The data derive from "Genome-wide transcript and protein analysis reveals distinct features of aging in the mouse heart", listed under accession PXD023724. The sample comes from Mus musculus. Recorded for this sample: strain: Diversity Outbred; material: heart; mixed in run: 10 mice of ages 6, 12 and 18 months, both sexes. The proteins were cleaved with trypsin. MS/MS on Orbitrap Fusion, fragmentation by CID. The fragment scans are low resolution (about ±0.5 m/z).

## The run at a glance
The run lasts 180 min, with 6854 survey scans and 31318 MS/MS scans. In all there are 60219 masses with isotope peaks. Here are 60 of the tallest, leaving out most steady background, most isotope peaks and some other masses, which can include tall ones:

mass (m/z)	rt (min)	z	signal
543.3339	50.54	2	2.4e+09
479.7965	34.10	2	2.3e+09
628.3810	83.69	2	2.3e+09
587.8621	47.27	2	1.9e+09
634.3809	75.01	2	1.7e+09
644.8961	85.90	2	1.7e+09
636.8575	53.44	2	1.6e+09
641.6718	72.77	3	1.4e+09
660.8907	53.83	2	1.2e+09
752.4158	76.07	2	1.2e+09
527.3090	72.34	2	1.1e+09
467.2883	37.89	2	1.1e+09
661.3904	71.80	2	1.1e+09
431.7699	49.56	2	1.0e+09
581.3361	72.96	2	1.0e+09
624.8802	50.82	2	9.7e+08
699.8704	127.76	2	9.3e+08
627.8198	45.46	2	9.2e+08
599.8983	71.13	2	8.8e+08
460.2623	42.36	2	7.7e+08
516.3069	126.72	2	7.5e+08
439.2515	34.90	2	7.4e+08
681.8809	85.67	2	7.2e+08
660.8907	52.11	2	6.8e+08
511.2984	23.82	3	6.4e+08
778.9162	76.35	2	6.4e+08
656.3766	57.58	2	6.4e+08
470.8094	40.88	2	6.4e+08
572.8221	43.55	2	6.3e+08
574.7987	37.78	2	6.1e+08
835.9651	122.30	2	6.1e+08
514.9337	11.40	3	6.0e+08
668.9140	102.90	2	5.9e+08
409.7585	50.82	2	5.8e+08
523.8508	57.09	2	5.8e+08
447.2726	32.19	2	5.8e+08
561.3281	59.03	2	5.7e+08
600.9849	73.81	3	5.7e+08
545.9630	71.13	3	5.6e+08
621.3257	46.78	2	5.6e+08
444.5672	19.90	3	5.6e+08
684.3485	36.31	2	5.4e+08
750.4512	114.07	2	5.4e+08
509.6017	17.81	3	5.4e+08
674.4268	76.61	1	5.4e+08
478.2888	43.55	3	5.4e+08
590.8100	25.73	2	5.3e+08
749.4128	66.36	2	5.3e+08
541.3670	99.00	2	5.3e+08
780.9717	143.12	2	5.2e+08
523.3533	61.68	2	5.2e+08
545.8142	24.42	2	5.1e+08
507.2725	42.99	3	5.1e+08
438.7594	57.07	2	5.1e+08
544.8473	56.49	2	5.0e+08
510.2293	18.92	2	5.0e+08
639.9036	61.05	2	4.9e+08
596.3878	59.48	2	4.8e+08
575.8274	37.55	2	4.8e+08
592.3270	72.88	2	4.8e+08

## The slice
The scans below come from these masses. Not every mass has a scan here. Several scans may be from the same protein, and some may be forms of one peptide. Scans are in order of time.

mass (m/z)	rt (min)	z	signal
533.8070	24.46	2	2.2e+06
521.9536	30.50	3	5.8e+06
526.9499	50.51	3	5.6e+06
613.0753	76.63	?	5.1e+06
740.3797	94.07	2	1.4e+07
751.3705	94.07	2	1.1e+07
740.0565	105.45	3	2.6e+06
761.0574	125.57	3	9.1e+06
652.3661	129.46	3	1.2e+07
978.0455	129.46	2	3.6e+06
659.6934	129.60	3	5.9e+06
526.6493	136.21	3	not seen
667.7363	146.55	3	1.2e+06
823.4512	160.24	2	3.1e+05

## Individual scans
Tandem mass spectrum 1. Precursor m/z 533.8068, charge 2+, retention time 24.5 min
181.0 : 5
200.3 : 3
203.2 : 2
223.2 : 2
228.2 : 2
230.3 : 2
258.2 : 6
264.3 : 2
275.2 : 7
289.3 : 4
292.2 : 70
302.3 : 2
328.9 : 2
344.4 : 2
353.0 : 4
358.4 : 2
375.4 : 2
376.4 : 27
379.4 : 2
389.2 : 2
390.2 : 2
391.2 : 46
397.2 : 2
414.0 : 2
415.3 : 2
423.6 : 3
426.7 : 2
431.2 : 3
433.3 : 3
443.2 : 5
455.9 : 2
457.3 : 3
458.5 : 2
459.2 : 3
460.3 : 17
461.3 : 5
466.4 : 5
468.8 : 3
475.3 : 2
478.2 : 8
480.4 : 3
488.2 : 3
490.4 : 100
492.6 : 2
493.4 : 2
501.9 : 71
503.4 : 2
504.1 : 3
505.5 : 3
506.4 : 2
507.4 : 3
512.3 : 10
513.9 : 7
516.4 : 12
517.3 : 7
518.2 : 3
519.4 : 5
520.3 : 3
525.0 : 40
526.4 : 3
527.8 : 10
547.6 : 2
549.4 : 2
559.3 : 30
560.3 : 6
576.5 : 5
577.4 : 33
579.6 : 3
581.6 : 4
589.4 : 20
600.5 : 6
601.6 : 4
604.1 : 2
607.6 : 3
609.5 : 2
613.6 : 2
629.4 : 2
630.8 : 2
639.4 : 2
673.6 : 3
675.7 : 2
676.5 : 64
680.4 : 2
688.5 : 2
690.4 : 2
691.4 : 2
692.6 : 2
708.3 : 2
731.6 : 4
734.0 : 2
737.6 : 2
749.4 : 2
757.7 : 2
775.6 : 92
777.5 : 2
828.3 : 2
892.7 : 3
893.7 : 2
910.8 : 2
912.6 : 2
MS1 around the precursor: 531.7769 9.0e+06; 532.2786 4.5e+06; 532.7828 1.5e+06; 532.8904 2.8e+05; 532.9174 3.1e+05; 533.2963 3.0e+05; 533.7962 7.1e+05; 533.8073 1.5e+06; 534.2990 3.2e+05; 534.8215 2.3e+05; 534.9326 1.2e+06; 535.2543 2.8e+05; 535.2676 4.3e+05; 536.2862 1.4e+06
Matched peaks:
b2-NH3 275.2
b2 292.2
y1 376.4
b3 391.2
b4-H2O 460.3
b4 478.2
y2 490.4
precursor-H2O^2+ 525.0
b5-H2O 559.3
b5 577.4
y3 589.4
y4 676.5
b6 691.4
y5 775.6
Candidate: YQVSVNK(+229.16)
Match confidence: near certain
Competing matches: -
Protein: Fibrinogen beta chain (Fgb, Q8K0E8)

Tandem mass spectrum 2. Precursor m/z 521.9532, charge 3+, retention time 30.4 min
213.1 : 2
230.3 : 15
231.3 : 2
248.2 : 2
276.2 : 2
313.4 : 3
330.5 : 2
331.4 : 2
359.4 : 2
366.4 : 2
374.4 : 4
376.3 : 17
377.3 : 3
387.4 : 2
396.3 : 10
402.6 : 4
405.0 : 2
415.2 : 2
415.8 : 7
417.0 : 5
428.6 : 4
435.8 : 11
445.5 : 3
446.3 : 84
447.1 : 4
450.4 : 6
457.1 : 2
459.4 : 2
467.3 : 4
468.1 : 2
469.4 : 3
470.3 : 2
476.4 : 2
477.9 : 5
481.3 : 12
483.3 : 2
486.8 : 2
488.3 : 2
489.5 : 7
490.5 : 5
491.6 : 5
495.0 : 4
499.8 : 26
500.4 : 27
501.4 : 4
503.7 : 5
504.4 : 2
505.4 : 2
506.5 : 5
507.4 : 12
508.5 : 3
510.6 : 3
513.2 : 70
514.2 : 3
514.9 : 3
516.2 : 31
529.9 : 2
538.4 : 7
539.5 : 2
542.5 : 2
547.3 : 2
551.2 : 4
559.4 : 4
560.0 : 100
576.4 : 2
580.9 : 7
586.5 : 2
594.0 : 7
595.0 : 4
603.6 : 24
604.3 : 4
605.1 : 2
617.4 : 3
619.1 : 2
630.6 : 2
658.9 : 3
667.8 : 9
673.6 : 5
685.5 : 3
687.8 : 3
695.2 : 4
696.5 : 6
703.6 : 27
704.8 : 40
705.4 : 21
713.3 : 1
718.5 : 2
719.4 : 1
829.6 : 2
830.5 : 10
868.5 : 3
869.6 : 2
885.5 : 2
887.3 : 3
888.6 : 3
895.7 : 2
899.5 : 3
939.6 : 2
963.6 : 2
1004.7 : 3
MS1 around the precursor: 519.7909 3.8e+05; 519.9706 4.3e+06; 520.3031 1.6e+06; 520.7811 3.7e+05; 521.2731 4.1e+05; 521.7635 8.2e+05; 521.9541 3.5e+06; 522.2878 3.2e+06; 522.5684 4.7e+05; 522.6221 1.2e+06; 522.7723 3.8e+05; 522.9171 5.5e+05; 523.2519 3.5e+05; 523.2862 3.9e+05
Matched peaks: no ion series assigned
Candidate: unidentified

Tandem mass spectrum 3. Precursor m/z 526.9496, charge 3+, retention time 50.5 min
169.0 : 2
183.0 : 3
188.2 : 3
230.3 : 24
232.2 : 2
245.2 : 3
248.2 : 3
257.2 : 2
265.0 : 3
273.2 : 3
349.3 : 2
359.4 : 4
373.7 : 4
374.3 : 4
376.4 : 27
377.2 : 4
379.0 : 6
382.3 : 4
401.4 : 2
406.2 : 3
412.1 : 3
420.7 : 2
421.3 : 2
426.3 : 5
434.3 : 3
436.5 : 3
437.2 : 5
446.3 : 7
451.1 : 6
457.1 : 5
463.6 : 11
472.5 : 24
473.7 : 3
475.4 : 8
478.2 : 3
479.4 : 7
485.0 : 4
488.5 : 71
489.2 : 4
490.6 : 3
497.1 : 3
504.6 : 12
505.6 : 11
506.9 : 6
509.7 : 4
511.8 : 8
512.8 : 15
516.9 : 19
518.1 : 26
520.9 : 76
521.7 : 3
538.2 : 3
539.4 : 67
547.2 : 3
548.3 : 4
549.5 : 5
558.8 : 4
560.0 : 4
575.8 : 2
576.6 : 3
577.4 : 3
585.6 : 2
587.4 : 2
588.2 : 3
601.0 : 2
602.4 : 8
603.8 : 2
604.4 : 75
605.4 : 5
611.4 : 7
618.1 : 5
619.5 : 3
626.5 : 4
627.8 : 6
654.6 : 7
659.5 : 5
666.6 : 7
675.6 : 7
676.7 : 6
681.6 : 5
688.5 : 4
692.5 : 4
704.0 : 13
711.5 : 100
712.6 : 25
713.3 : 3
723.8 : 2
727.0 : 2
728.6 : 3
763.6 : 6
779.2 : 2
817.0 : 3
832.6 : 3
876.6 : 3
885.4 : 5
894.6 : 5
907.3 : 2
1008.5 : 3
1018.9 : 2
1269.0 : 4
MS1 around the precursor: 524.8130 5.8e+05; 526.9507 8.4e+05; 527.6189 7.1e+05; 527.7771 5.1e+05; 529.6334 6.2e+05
Matched peaks:
y1 376.4
b3 475.4
y6^2+ 488.5
b8-H2O^2+ 511.8
b8^2+ 520.9
y2 539.4
b4 604.4
b4 13C 605.4
y4 763.6
y5 876.6
Candidate: (+229.16)-ASSEVISDYK(+229.16) + a sodium ion in place of a proton (+21.982 Da) (site open)
Match confidence: very likely
Competing matches: -
Protein: Nebulin-related-anchoring protein (Nrap, Q80XB4)

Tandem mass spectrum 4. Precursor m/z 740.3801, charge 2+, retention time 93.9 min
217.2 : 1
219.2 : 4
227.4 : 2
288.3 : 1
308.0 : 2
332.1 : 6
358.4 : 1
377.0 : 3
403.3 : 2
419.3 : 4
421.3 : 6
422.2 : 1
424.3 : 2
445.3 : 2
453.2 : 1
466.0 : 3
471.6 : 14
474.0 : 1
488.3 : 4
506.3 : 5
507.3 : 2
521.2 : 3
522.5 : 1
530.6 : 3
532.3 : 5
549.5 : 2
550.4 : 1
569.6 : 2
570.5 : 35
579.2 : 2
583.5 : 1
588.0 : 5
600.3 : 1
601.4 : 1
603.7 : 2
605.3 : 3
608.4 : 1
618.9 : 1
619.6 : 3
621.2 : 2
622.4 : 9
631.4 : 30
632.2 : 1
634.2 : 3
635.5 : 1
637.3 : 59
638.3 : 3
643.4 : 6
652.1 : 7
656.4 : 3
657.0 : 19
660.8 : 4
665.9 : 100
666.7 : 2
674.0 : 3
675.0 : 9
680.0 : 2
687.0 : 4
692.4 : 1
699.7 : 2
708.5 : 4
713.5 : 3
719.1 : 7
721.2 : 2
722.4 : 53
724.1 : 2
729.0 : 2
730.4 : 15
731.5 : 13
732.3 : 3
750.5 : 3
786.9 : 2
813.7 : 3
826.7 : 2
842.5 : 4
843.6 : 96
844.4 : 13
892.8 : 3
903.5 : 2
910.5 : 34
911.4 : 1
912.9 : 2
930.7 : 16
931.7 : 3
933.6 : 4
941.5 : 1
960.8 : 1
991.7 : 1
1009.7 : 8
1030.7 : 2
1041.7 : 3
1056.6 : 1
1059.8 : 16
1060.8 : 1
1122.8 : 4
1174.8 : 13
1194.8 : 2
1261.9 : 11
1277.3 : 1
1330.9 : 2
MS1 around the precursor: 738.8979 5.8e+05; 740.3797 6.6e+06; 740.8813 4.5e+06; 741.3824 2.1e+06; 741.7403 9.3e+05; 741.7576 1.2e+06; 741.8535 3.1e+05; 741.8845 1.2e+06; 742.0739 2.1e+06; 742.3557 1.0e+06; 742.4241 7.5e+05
Matched peaks:
y2 219.2
y4 421.3
y4 13C 422.2
b2 471.6
y5-H2O 532.3
b3 570.5
y6 637.3
y6 13C 638.3
b4-NH3 713.5
b4 730.4
y7 750.5
b5 843.6
y8 910.5
y8 13C 911.4
b6 930.7
b6 13C 931.7
y9 1009.7
b7-H2O 1041.7
b7 1059.8
b7 13C 1060.8
y10 1122.8
b8 1174.8
b9 1261.9
Candidate: (+229.16)-QIVC(+57.02)ISEDSSL
Match confidence: near certain
Competing matches: -
Protein: Prostaglandin reductase 2 (Ptgr2, Q8VDQ1)

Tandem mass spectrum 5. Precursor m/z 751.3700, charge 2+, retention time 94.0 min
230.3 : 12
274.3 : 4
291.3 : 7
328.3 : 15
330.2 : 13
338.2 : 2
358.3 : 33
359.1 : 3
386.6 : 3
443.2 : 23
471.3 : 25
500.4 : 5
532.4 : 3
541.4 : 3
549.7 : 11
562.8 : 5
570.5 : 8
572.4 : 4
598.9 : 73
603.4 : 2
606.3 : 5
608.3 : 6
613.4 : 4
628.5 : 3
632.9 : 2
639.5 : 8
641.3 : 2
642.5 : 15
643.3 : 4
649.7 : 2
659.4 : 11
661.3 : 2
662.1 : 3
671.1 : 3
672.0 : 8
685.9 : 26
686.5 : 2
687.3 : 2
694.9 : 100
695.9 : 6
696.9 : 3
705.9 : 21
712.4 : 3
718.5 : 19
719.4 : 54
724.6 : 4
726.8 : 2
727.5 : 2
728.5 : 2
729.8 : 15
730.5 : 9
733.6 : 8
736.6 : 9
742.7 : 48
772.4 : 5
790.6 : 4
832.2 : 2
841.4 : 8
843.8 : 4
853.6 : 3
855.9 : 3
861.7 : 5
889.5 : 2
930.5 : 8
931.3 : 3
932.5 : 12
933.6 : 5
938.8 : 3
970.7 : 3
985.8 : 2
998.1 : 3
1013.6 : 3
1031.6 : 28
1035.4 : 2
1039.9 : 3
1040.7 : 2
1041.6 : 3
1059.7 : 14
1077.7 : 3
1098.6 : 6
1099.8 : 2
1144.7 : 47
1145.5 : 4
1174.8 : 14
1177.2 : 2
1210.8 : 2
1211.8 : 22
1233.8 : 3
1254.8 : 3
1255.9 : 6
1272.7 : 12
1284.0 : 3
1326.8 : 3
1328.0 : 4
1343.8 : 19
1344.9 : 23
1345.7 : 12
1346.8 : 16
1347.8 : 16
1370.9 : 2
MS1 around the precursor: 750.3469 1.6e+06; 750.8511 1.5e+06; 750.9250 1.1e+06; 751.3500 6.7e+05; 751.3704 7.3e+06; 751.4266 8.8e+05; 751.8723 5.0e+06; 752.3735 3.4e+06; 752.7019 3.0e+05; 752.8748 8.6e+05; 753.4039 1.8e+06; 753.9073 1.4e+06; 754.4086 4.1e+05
Matched peaks: no ion series assigned
Candidate: not identified

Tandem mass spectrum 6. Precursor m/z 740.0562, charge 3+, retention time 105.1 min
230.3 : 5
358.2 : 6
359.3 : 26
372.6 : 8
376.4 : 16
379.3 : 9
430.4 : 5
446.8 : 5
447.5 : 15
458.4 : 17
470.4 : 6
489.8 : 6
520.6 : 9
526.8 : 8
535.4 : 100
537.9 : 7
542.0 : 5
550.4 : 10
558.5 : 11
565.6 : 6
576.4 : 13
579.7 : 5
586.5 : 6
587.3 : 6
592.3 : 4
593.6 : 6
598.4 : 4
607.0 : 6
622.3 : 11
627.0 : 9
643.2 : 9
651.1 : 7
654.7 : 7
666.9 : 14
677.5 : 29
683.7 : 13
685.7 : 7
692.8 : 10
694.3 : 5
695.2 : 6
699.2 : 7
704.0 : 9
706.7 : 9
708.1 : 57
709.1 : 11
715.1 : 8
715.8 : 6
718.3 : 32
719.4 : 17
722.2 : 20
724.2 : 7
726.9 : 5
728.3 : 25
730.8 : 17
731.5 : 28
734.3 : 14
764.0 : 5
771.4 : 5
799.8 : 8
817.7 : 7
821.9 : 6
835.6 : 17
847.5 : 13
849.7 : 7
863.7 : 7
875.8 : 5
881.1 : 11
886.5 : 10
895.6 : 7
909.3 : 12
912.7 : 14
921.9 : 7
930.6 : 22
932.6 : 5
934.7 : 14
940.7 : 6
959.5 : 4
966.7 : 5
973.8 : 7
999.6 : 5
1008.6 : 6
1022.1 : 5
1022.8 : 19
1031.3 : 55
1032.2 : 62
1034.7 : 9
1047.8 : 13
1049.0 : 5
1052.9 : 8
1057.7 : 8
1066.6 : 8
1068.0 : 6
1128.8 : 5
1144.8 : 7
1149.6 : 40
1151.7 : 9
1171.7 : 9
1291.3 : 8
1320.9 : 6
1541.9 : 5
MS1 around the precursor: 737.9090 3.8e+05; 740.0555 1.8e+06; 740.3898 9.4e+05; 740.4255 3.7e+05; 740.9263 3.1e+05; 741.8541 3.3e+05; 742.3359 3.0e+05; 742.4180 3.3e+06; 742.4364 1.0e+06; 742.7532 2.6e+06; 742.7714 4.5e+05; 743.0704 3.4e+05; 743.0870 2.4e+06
Matched peaks:
b1 359.3
y1 376.4
y2 447.5
b2 458.4
y3 576.4
b8^2+ 586.5
b9^2+ 643.2
y4 677.5
y11^2+ 692.8
b11^2+ 715.1
precursor-H2O^3+ 734.3
b12^2+ 771.4
b5 835.6
y6 847.5
y14^2+ 881.1
b14^2+ 886.5
y15^2+ 930.6
y7 934.7
b7 1034.7
y8 1047.8
y8 13C 1049.0
b8 1171.7
b12 1541.9
Candidate: (+229.16)-EVFTEQADLSGITEAK(+229.16), carrying a sodium ion in place of a proton (+21.982 Da) at an undetermined site
Match confidence: very likely
Competing matches: -
Protein: a variant or close relative of Serine protease inhibitor A3K (Serpina3k, P07759)

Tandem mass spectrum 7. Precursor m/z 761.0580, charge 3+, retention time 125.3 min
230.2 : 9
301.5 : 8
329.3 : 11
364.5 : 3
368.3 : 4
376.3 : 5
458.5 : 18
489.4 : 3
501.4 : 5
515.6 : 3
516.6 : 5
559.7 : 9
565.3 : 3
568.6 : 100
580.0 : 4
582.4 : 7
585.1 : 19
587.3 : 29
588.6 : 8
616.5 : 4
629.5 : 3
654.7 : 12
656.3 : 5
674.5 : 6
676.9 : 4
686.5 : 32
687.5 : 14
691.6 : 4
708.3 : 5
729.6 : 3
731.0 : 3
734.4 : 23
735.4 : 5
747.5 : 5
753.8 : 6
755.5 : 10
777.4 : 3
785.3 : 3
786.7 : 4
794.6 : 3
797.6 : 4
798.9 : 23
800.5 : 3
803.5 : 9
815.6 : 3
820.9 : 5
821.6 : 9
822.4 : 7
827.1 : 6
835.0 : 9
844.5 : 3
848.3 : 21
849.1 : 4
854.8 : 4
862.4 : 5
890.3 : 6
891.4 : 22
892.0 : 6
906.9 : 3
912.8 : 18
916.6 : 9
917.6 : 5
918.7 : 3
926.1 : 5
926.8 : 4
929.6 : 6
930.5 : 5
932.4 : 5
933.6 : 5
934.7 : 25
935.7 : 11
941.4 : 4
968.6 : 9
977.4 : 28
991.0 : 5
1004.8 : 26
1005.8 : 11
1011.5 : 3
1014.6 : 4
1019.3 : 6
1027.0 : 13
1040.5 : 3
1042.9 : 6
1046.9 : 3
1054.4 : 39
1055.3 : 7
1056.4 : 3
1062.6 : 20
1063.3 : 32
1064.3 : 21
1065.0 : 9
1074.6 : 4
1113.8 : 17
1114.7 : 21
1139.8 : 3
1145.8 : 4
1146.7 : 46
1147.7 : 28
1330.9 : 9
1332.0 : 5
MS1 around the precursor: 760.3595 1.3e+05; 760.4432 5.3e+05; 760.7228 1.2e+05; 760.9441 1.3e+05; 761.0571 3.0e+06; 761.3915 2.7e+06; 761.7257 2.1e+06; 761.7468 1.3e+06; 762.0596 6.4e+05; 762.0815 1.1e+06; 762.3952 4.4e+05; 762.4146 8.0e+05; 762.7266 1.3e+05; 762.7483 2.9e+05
Matched peaks: no ion series assigned
Candidate: no reliable match

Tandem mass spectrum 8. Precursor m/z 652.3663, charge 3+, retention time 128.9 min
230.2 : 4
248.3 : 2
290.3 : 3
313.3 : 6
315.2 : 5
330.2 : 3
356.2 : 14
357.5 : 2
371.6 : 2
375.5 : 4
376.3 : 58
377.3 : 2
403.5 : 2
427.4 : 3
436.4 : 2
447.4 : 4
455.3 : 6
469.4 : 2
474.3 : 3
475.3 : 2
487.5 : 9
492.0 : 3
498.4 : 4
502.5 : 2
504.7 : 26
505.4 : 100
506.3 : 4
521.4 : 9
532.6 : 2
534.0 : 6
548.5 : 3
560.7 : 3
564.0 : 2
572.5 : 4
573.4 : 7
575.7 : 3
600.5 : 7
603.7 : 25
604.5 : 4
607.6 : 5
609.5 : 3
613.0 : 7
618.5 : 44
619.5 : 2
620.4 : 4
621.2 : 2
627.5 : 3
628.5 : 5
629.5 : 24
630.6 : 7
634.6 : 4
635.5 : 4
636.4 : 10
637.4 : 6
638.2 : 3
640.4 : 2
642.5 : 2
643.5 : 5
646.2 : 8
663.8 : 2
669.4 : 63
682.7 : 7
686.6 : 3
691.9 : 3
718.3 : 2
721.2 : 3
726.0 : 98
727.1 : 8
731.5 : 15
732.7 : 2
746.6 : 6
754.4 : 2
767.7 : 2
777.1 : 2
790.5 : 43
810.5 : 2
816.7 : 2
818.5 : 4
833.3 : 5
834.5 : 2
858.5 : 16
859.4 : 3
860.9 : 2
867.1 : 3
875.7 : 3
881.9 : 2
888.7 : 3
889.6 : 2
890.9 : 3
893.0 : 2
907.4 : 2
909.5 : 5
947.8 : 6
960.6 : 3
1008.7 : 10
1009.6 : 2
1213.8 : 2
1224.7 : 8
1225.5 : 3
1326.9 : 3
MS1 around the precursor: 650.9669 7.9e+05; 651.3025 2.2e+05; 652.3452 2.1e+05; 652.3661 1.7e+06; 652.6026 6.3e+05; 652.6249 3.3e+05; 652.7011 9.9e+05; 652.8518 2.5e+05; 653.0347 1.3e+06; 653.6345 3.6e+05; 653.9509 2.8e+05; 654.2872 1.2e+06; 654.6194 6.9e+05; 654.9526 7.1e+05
Matched peaks:
y1 376.3
y1 13C 377.3
y6^2+ 474.3
y2-H2O 487.5
b7^2+ 504.7
y2 505.4
y2 13C 506.3
b3 521.4
b9-H2O^2+ 603.7
y3 618.5
y3 13C 619.5
y9^2+ or b10^2+ 669.4
b11^2+ 726.0
y4 731.5
y4 13C 732.7
b5 746.6
b12^2+ 790.5
b6 909.5
b7 1008.7
b7 13C 1009.6
b9 1224.7
Candidate: (+229.16)-AGYPQYVSEILEK(+229.16)
Match confidence: near certain
Competing matches: -
Protein: Leucine-rich PPR motif-containing protein, mitochondrial (Lrpprc, Q6PB66)

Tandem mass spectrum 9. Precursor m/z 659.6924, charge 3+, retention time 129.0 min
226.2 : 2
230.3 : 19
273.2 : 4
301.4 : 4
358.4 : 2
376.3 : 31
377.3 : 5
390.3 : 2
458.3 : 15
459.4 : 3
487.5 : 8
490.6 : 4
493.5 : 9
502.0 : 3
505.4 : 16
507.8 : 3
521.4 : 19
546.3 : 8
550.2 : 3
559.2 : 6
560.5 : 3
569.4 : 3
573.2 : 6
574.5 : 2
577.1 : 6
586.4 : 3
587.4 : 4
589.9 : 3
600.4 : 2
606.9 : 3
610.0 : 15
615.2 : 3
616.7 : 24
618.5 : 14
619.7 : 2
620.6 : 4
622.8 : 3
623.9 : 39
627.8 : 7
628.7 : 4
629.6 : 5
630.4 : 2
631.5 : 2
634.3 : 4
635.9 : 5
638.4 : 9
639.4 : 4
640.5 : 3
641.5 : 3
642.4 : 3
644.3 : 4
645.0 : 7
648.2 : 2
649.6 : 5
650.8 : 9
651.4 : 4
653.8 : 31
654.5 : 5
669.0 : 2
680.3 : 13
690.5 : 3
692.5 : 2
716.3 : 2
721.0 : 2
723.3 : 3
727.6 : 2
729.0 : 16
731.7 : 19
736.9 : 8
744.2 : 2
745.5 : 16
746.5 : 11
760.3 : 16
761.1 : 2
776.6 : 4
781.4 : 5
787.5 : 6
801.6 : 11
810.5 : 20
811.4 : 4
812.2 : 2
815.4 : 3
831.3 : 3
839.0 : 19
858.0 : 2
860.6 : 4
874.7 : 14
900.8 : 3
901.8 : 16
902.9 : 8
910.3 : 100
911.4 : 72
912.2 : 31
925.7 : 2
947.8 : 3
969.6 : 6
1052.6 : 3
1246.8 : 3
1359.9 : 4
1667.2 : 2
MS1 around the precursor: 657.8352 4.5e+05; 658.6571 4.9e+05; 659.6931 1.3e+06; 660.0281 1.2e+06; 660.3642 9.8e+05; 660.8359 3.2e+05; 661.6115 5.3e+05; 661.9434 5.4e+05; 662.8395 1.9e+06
Compared with scan 8, this peptide measures about 21.98 Da heavier. The peaks in common include that scan's b3, y1, y2, y3 and y4. Shifted by that mass, divided by the ion's charge: scan 8's b9 to 1246.8, b11^2+ to 736.9.
Matched peaks:
a1 273.2
b1 301.4
y1 376.3
y1 13C 377.3
y2-H2O 487.5
a3 493.5
y2 505.4
b3 521.4
y8^2+ 616.7
y3 618.5
y3 13C 619.7
b9^2+ 623.9
precursor-H2O^3+ 653.8
b10^2+ or y9^2+ 680.3
y10^2+ 729.0
y4 731.7
b11^2+ 736.9
b12^2+ or y11-H2O^2+ 801.6
y11^2+ 810.5
y12^2+ 839.0
y6 969.6
b9 1246.8
Candidate: (+229.16)-AGYPQYVSEILEK(+229.16), carrying a sodium ion in place of a proton (+21.982 Da) at an undetermined site
Match confidence: very likely
Competing matches: -
Protein: Leucine-rich PPR motif-containing protein, mitochondrial (Lrpprc, Q6PB66)

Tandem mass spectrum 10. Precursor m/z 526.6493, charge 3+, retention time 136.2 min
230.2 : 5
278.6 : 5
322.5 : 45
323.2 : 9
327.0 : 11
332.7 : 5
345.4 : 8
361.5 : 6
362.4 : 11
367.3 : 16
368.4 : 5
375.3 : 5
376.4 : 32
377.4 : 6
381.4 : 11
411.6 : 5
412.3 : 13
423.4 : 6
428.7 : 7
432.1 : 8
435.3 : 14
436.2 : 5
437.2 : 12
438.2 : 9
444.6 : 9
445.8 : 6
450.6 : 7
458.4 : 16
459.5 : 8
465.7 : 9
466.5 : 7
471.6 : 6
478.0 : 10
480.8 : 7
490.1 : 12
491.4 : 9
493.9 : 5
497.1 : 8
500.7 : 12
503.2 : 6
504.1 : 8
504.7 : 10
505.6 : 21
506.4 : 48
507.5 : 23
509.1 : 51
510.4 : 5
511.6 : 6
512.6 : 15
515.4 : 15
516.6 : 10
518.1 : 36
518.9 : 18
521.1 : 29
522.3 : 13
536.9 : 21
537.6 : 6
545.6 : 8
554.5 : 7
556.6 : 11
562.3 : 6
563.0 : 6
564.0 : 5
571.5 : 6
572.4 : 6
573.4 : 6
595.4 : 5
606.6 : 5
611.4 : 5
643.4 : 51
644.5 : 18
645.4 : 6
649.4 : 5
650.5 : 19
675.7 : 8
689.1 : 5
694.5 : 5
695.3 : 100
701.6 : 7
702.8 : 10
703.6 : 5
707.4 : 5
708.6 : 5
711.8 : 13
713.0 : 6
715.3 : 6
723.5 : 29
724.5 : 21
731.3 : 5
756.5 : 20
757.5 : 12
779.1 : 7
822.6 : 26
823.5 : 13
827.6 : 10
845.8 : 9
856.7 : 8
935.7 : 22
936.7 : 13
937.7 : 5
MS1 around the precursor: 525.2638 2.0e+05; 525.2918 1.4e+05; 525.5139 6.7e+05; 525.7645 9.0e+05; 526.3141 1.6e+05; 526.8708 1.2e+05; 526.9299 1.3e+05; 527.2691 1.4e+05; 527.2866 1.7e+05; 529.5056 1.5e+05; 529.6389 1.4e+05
Matched peaks:
y5^2+ 322.5
b1 345.4
y3 435.3
y3 13C 436.2
b2 458.4
y4 506.4
y9^2+ 512.6
b8^2+ 536.9
y5 643.4
y5 13C 644.5
b11^2+ 702.8
b5 723.5
y6 756.5
y6 13C 757.5
b6 822.6
b6 13C 823.5
b7 935.7
b7 13C 936.7
Candidate: (+229.16)-DIPPAVLHAFLR
Match confidence: near certain
Competing matches: -
Protein: Up-regulator of cell proliferation (Urgcp, Q5NCI0)

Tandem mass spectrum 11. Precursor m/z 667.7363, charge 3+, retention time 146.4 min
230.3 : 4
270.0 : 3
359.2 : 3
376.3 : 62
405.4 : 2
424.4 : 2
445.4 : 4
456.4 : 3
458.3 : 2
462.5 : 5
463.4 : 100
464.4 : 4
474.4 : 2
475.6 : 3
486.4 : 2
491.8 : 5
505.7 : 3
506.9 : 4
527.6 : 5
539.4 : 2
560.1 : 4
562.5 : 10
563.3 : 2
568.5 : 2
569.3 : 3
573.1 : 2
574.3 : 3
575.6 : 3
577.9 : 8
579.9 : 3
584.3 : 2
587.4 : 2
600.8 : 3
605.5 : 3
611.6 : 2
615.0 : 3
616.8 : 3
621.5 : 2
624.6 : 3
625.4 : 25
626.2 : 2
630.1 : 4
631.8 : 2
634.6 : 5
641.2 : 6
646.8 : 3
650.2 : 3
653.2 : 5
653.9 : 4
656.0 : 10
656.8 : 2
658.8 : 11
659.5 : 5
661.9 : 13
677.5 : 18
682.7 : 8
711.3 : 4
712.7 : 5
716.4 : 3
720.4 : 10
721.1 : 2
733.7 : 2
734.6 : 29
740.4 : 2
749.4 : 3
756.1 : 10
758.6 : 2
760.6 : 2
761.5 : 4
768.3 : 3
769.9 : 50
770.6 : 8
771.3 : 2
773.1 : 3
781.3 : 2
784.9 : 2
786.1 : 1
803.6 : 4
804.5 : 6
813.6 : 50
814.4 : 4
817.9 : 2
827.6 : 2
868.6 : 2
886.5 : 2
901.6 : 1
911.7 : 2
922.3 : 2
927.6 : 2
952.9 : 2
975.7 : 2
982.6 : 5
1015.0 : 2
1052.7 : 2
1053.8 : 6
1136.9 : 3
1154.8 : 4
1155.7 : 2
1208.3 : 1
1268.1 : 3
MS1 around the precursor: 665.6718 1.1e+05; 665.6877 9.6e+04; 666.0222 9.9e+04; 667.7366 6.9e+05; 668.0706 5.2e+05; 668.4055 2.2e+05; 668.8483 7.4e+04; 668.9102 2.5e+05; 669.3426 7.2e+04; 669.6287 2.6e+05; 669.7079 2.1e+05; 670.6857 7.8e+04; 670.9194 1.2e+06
Matched peaks:
y1 376.3
y2-H2O 445.4
b2 456.4
y2 463.4
y2 13C 464.4
b8^2+ 527.6
y3 562.5
y3 13C 563.3
b9^2+ 577.9
b10-H2O^2+ 625.4
b10^2+ 634.6
precursor-H2O^3+ 661.9
y4 677.5
b4 682.7
b12^2+ 720.4
y5 734.6
b13^2+ 769.9
b14^2+ 813.6
b8 1053.8
b9 1154.8
b9 13C 1155.7
Candidate: (+229.16)-LLLINN(+0.98)AATLGDVSK(+229.16)
Match confidence: toss-up
Competing matches: (+229.16)-LLLIN(+0.98)NAATLGDVSK(+229.16) [toss-up]
Protein: Sepiapterin reductase (Spr, Q64105)

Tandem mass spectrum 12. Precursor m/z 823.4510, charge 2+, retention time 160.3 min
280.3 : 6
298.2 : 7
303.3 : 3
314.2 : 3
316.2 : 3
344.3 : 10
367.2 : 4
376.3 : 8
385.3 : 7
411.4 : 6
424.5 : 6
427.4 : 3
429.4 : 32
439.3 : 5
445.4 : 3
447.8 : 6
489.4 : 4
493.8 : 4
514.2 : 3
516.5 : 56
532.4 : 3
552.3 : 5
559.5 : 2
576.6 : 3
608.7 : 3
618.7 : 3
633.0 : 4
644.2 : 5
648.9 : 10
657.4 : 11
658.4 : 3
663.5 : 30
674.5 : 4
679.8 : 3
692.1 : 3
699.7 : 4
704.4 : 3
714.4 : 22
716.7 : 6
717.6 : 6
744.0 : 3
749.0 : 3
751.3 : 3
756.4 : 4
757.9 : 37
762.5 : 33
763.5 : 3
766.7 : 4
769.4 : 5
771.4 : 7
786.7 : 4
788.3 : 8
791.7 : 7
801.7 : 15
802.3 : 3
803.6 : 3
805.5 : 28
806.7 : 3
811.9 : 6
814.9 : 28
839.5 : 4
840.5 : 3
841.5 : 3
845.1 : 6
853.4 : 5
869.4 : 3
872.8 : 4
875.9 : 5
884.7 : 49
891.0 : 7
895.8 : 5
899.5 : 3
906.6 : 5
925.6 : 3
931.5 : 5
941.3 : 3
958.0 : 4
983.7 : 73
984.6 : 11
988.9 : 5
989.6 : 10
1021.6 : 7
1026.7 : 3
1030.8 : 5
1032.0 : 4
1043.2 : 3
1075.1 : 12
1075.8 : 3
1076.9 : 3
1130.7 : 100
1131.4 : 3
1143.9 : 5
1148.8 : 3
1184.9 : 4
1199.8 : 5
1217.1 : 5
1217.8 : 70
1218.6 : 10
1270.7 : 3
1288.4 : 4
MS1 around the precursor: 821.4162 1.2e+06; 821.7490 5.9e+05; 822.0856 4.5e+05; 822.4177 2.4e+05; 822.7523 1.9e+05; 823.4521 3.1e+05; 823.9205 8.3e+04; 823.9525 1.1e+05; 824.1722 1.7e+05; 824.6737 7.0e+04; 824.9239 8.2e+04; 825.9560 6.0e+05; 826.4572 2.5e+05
Matched peaks:
b1 344.3
y4-H2O 411.4
y4 429.4
y5 516.5
b4 657.4
b4 13C 658.4
y6 663.5
y7 762.5
y7 13C 763.5
b5 771.4
precursor-H2O^2+ 814.9
b6 884.7
b7 983.7
b7 13C 984.6
y9 989.6
b8 1130.7
b9-H2O 1199.8
b9 1217.8
Candidate: (+229.16)-NPDTNIVFSPLSI
Match confidence: near certain
Competing matches: -
Protein: Serine protease inhibitor A3K (Serpina3k, P07759) (or a close relative)

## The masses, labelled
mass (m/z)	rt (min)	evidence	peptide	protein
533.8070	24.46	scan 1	YQVSVNK(+229.16)	Fgb
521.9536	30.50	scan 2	unassigned	-
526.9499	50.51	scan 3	(+229.16)-ASSEVISDYK(+229.16), carrying a sodium ion in place of a proton (+21.982 Da) at an undetermined site	Nrap
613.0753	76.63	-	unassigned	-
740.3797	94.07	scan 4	(+229.16)-QIVC(+57.02)ISEDSSL	Ptgr2
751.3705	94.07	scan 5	unassigned	-
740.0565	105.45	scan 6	(+229.16)-EVFTEQADLSGITEAK(+229.16) and a sodium ion in place of a proton (+21.982 Da), position not fixed by the fragments	a variant or close relative of Serpina3k
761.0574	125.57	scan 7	unassigned	-
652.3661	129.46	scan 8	(+229.16)-AGYPQYVSEILEK(+229.16)	Lrpprc
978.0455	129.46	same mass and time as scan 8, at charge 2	(+229.16)-AGYPQYVSEILEK(+229.16)	Lrpprc
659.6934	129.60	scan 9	(+229.16)-AGYPQYVSEILEK(+229.16), carrying a sodium ion in place of a proton (+21.982 Da) at an undetermined site	Lrpprc
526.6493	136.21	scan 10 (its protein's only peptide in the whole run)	(+229.16)-DIPPAVLHAFLR	Urgcp (rests on one peptide)
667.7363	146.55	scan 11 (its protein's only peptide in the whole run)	(+229.16)-LLLINN(+0.98)AATLGDVSK(+229.16) (site uncertain)	Spr (rests on one peptide)
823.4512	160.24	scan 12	(+229.16)-NPDTNIVFSPLSI	Serpina3k (or a close relative)

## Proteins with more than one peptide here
- Scans 6 and 12: 2 peptides of Serine protease inhibitor A3K (Serpina3k, P07759) or of its close relatives.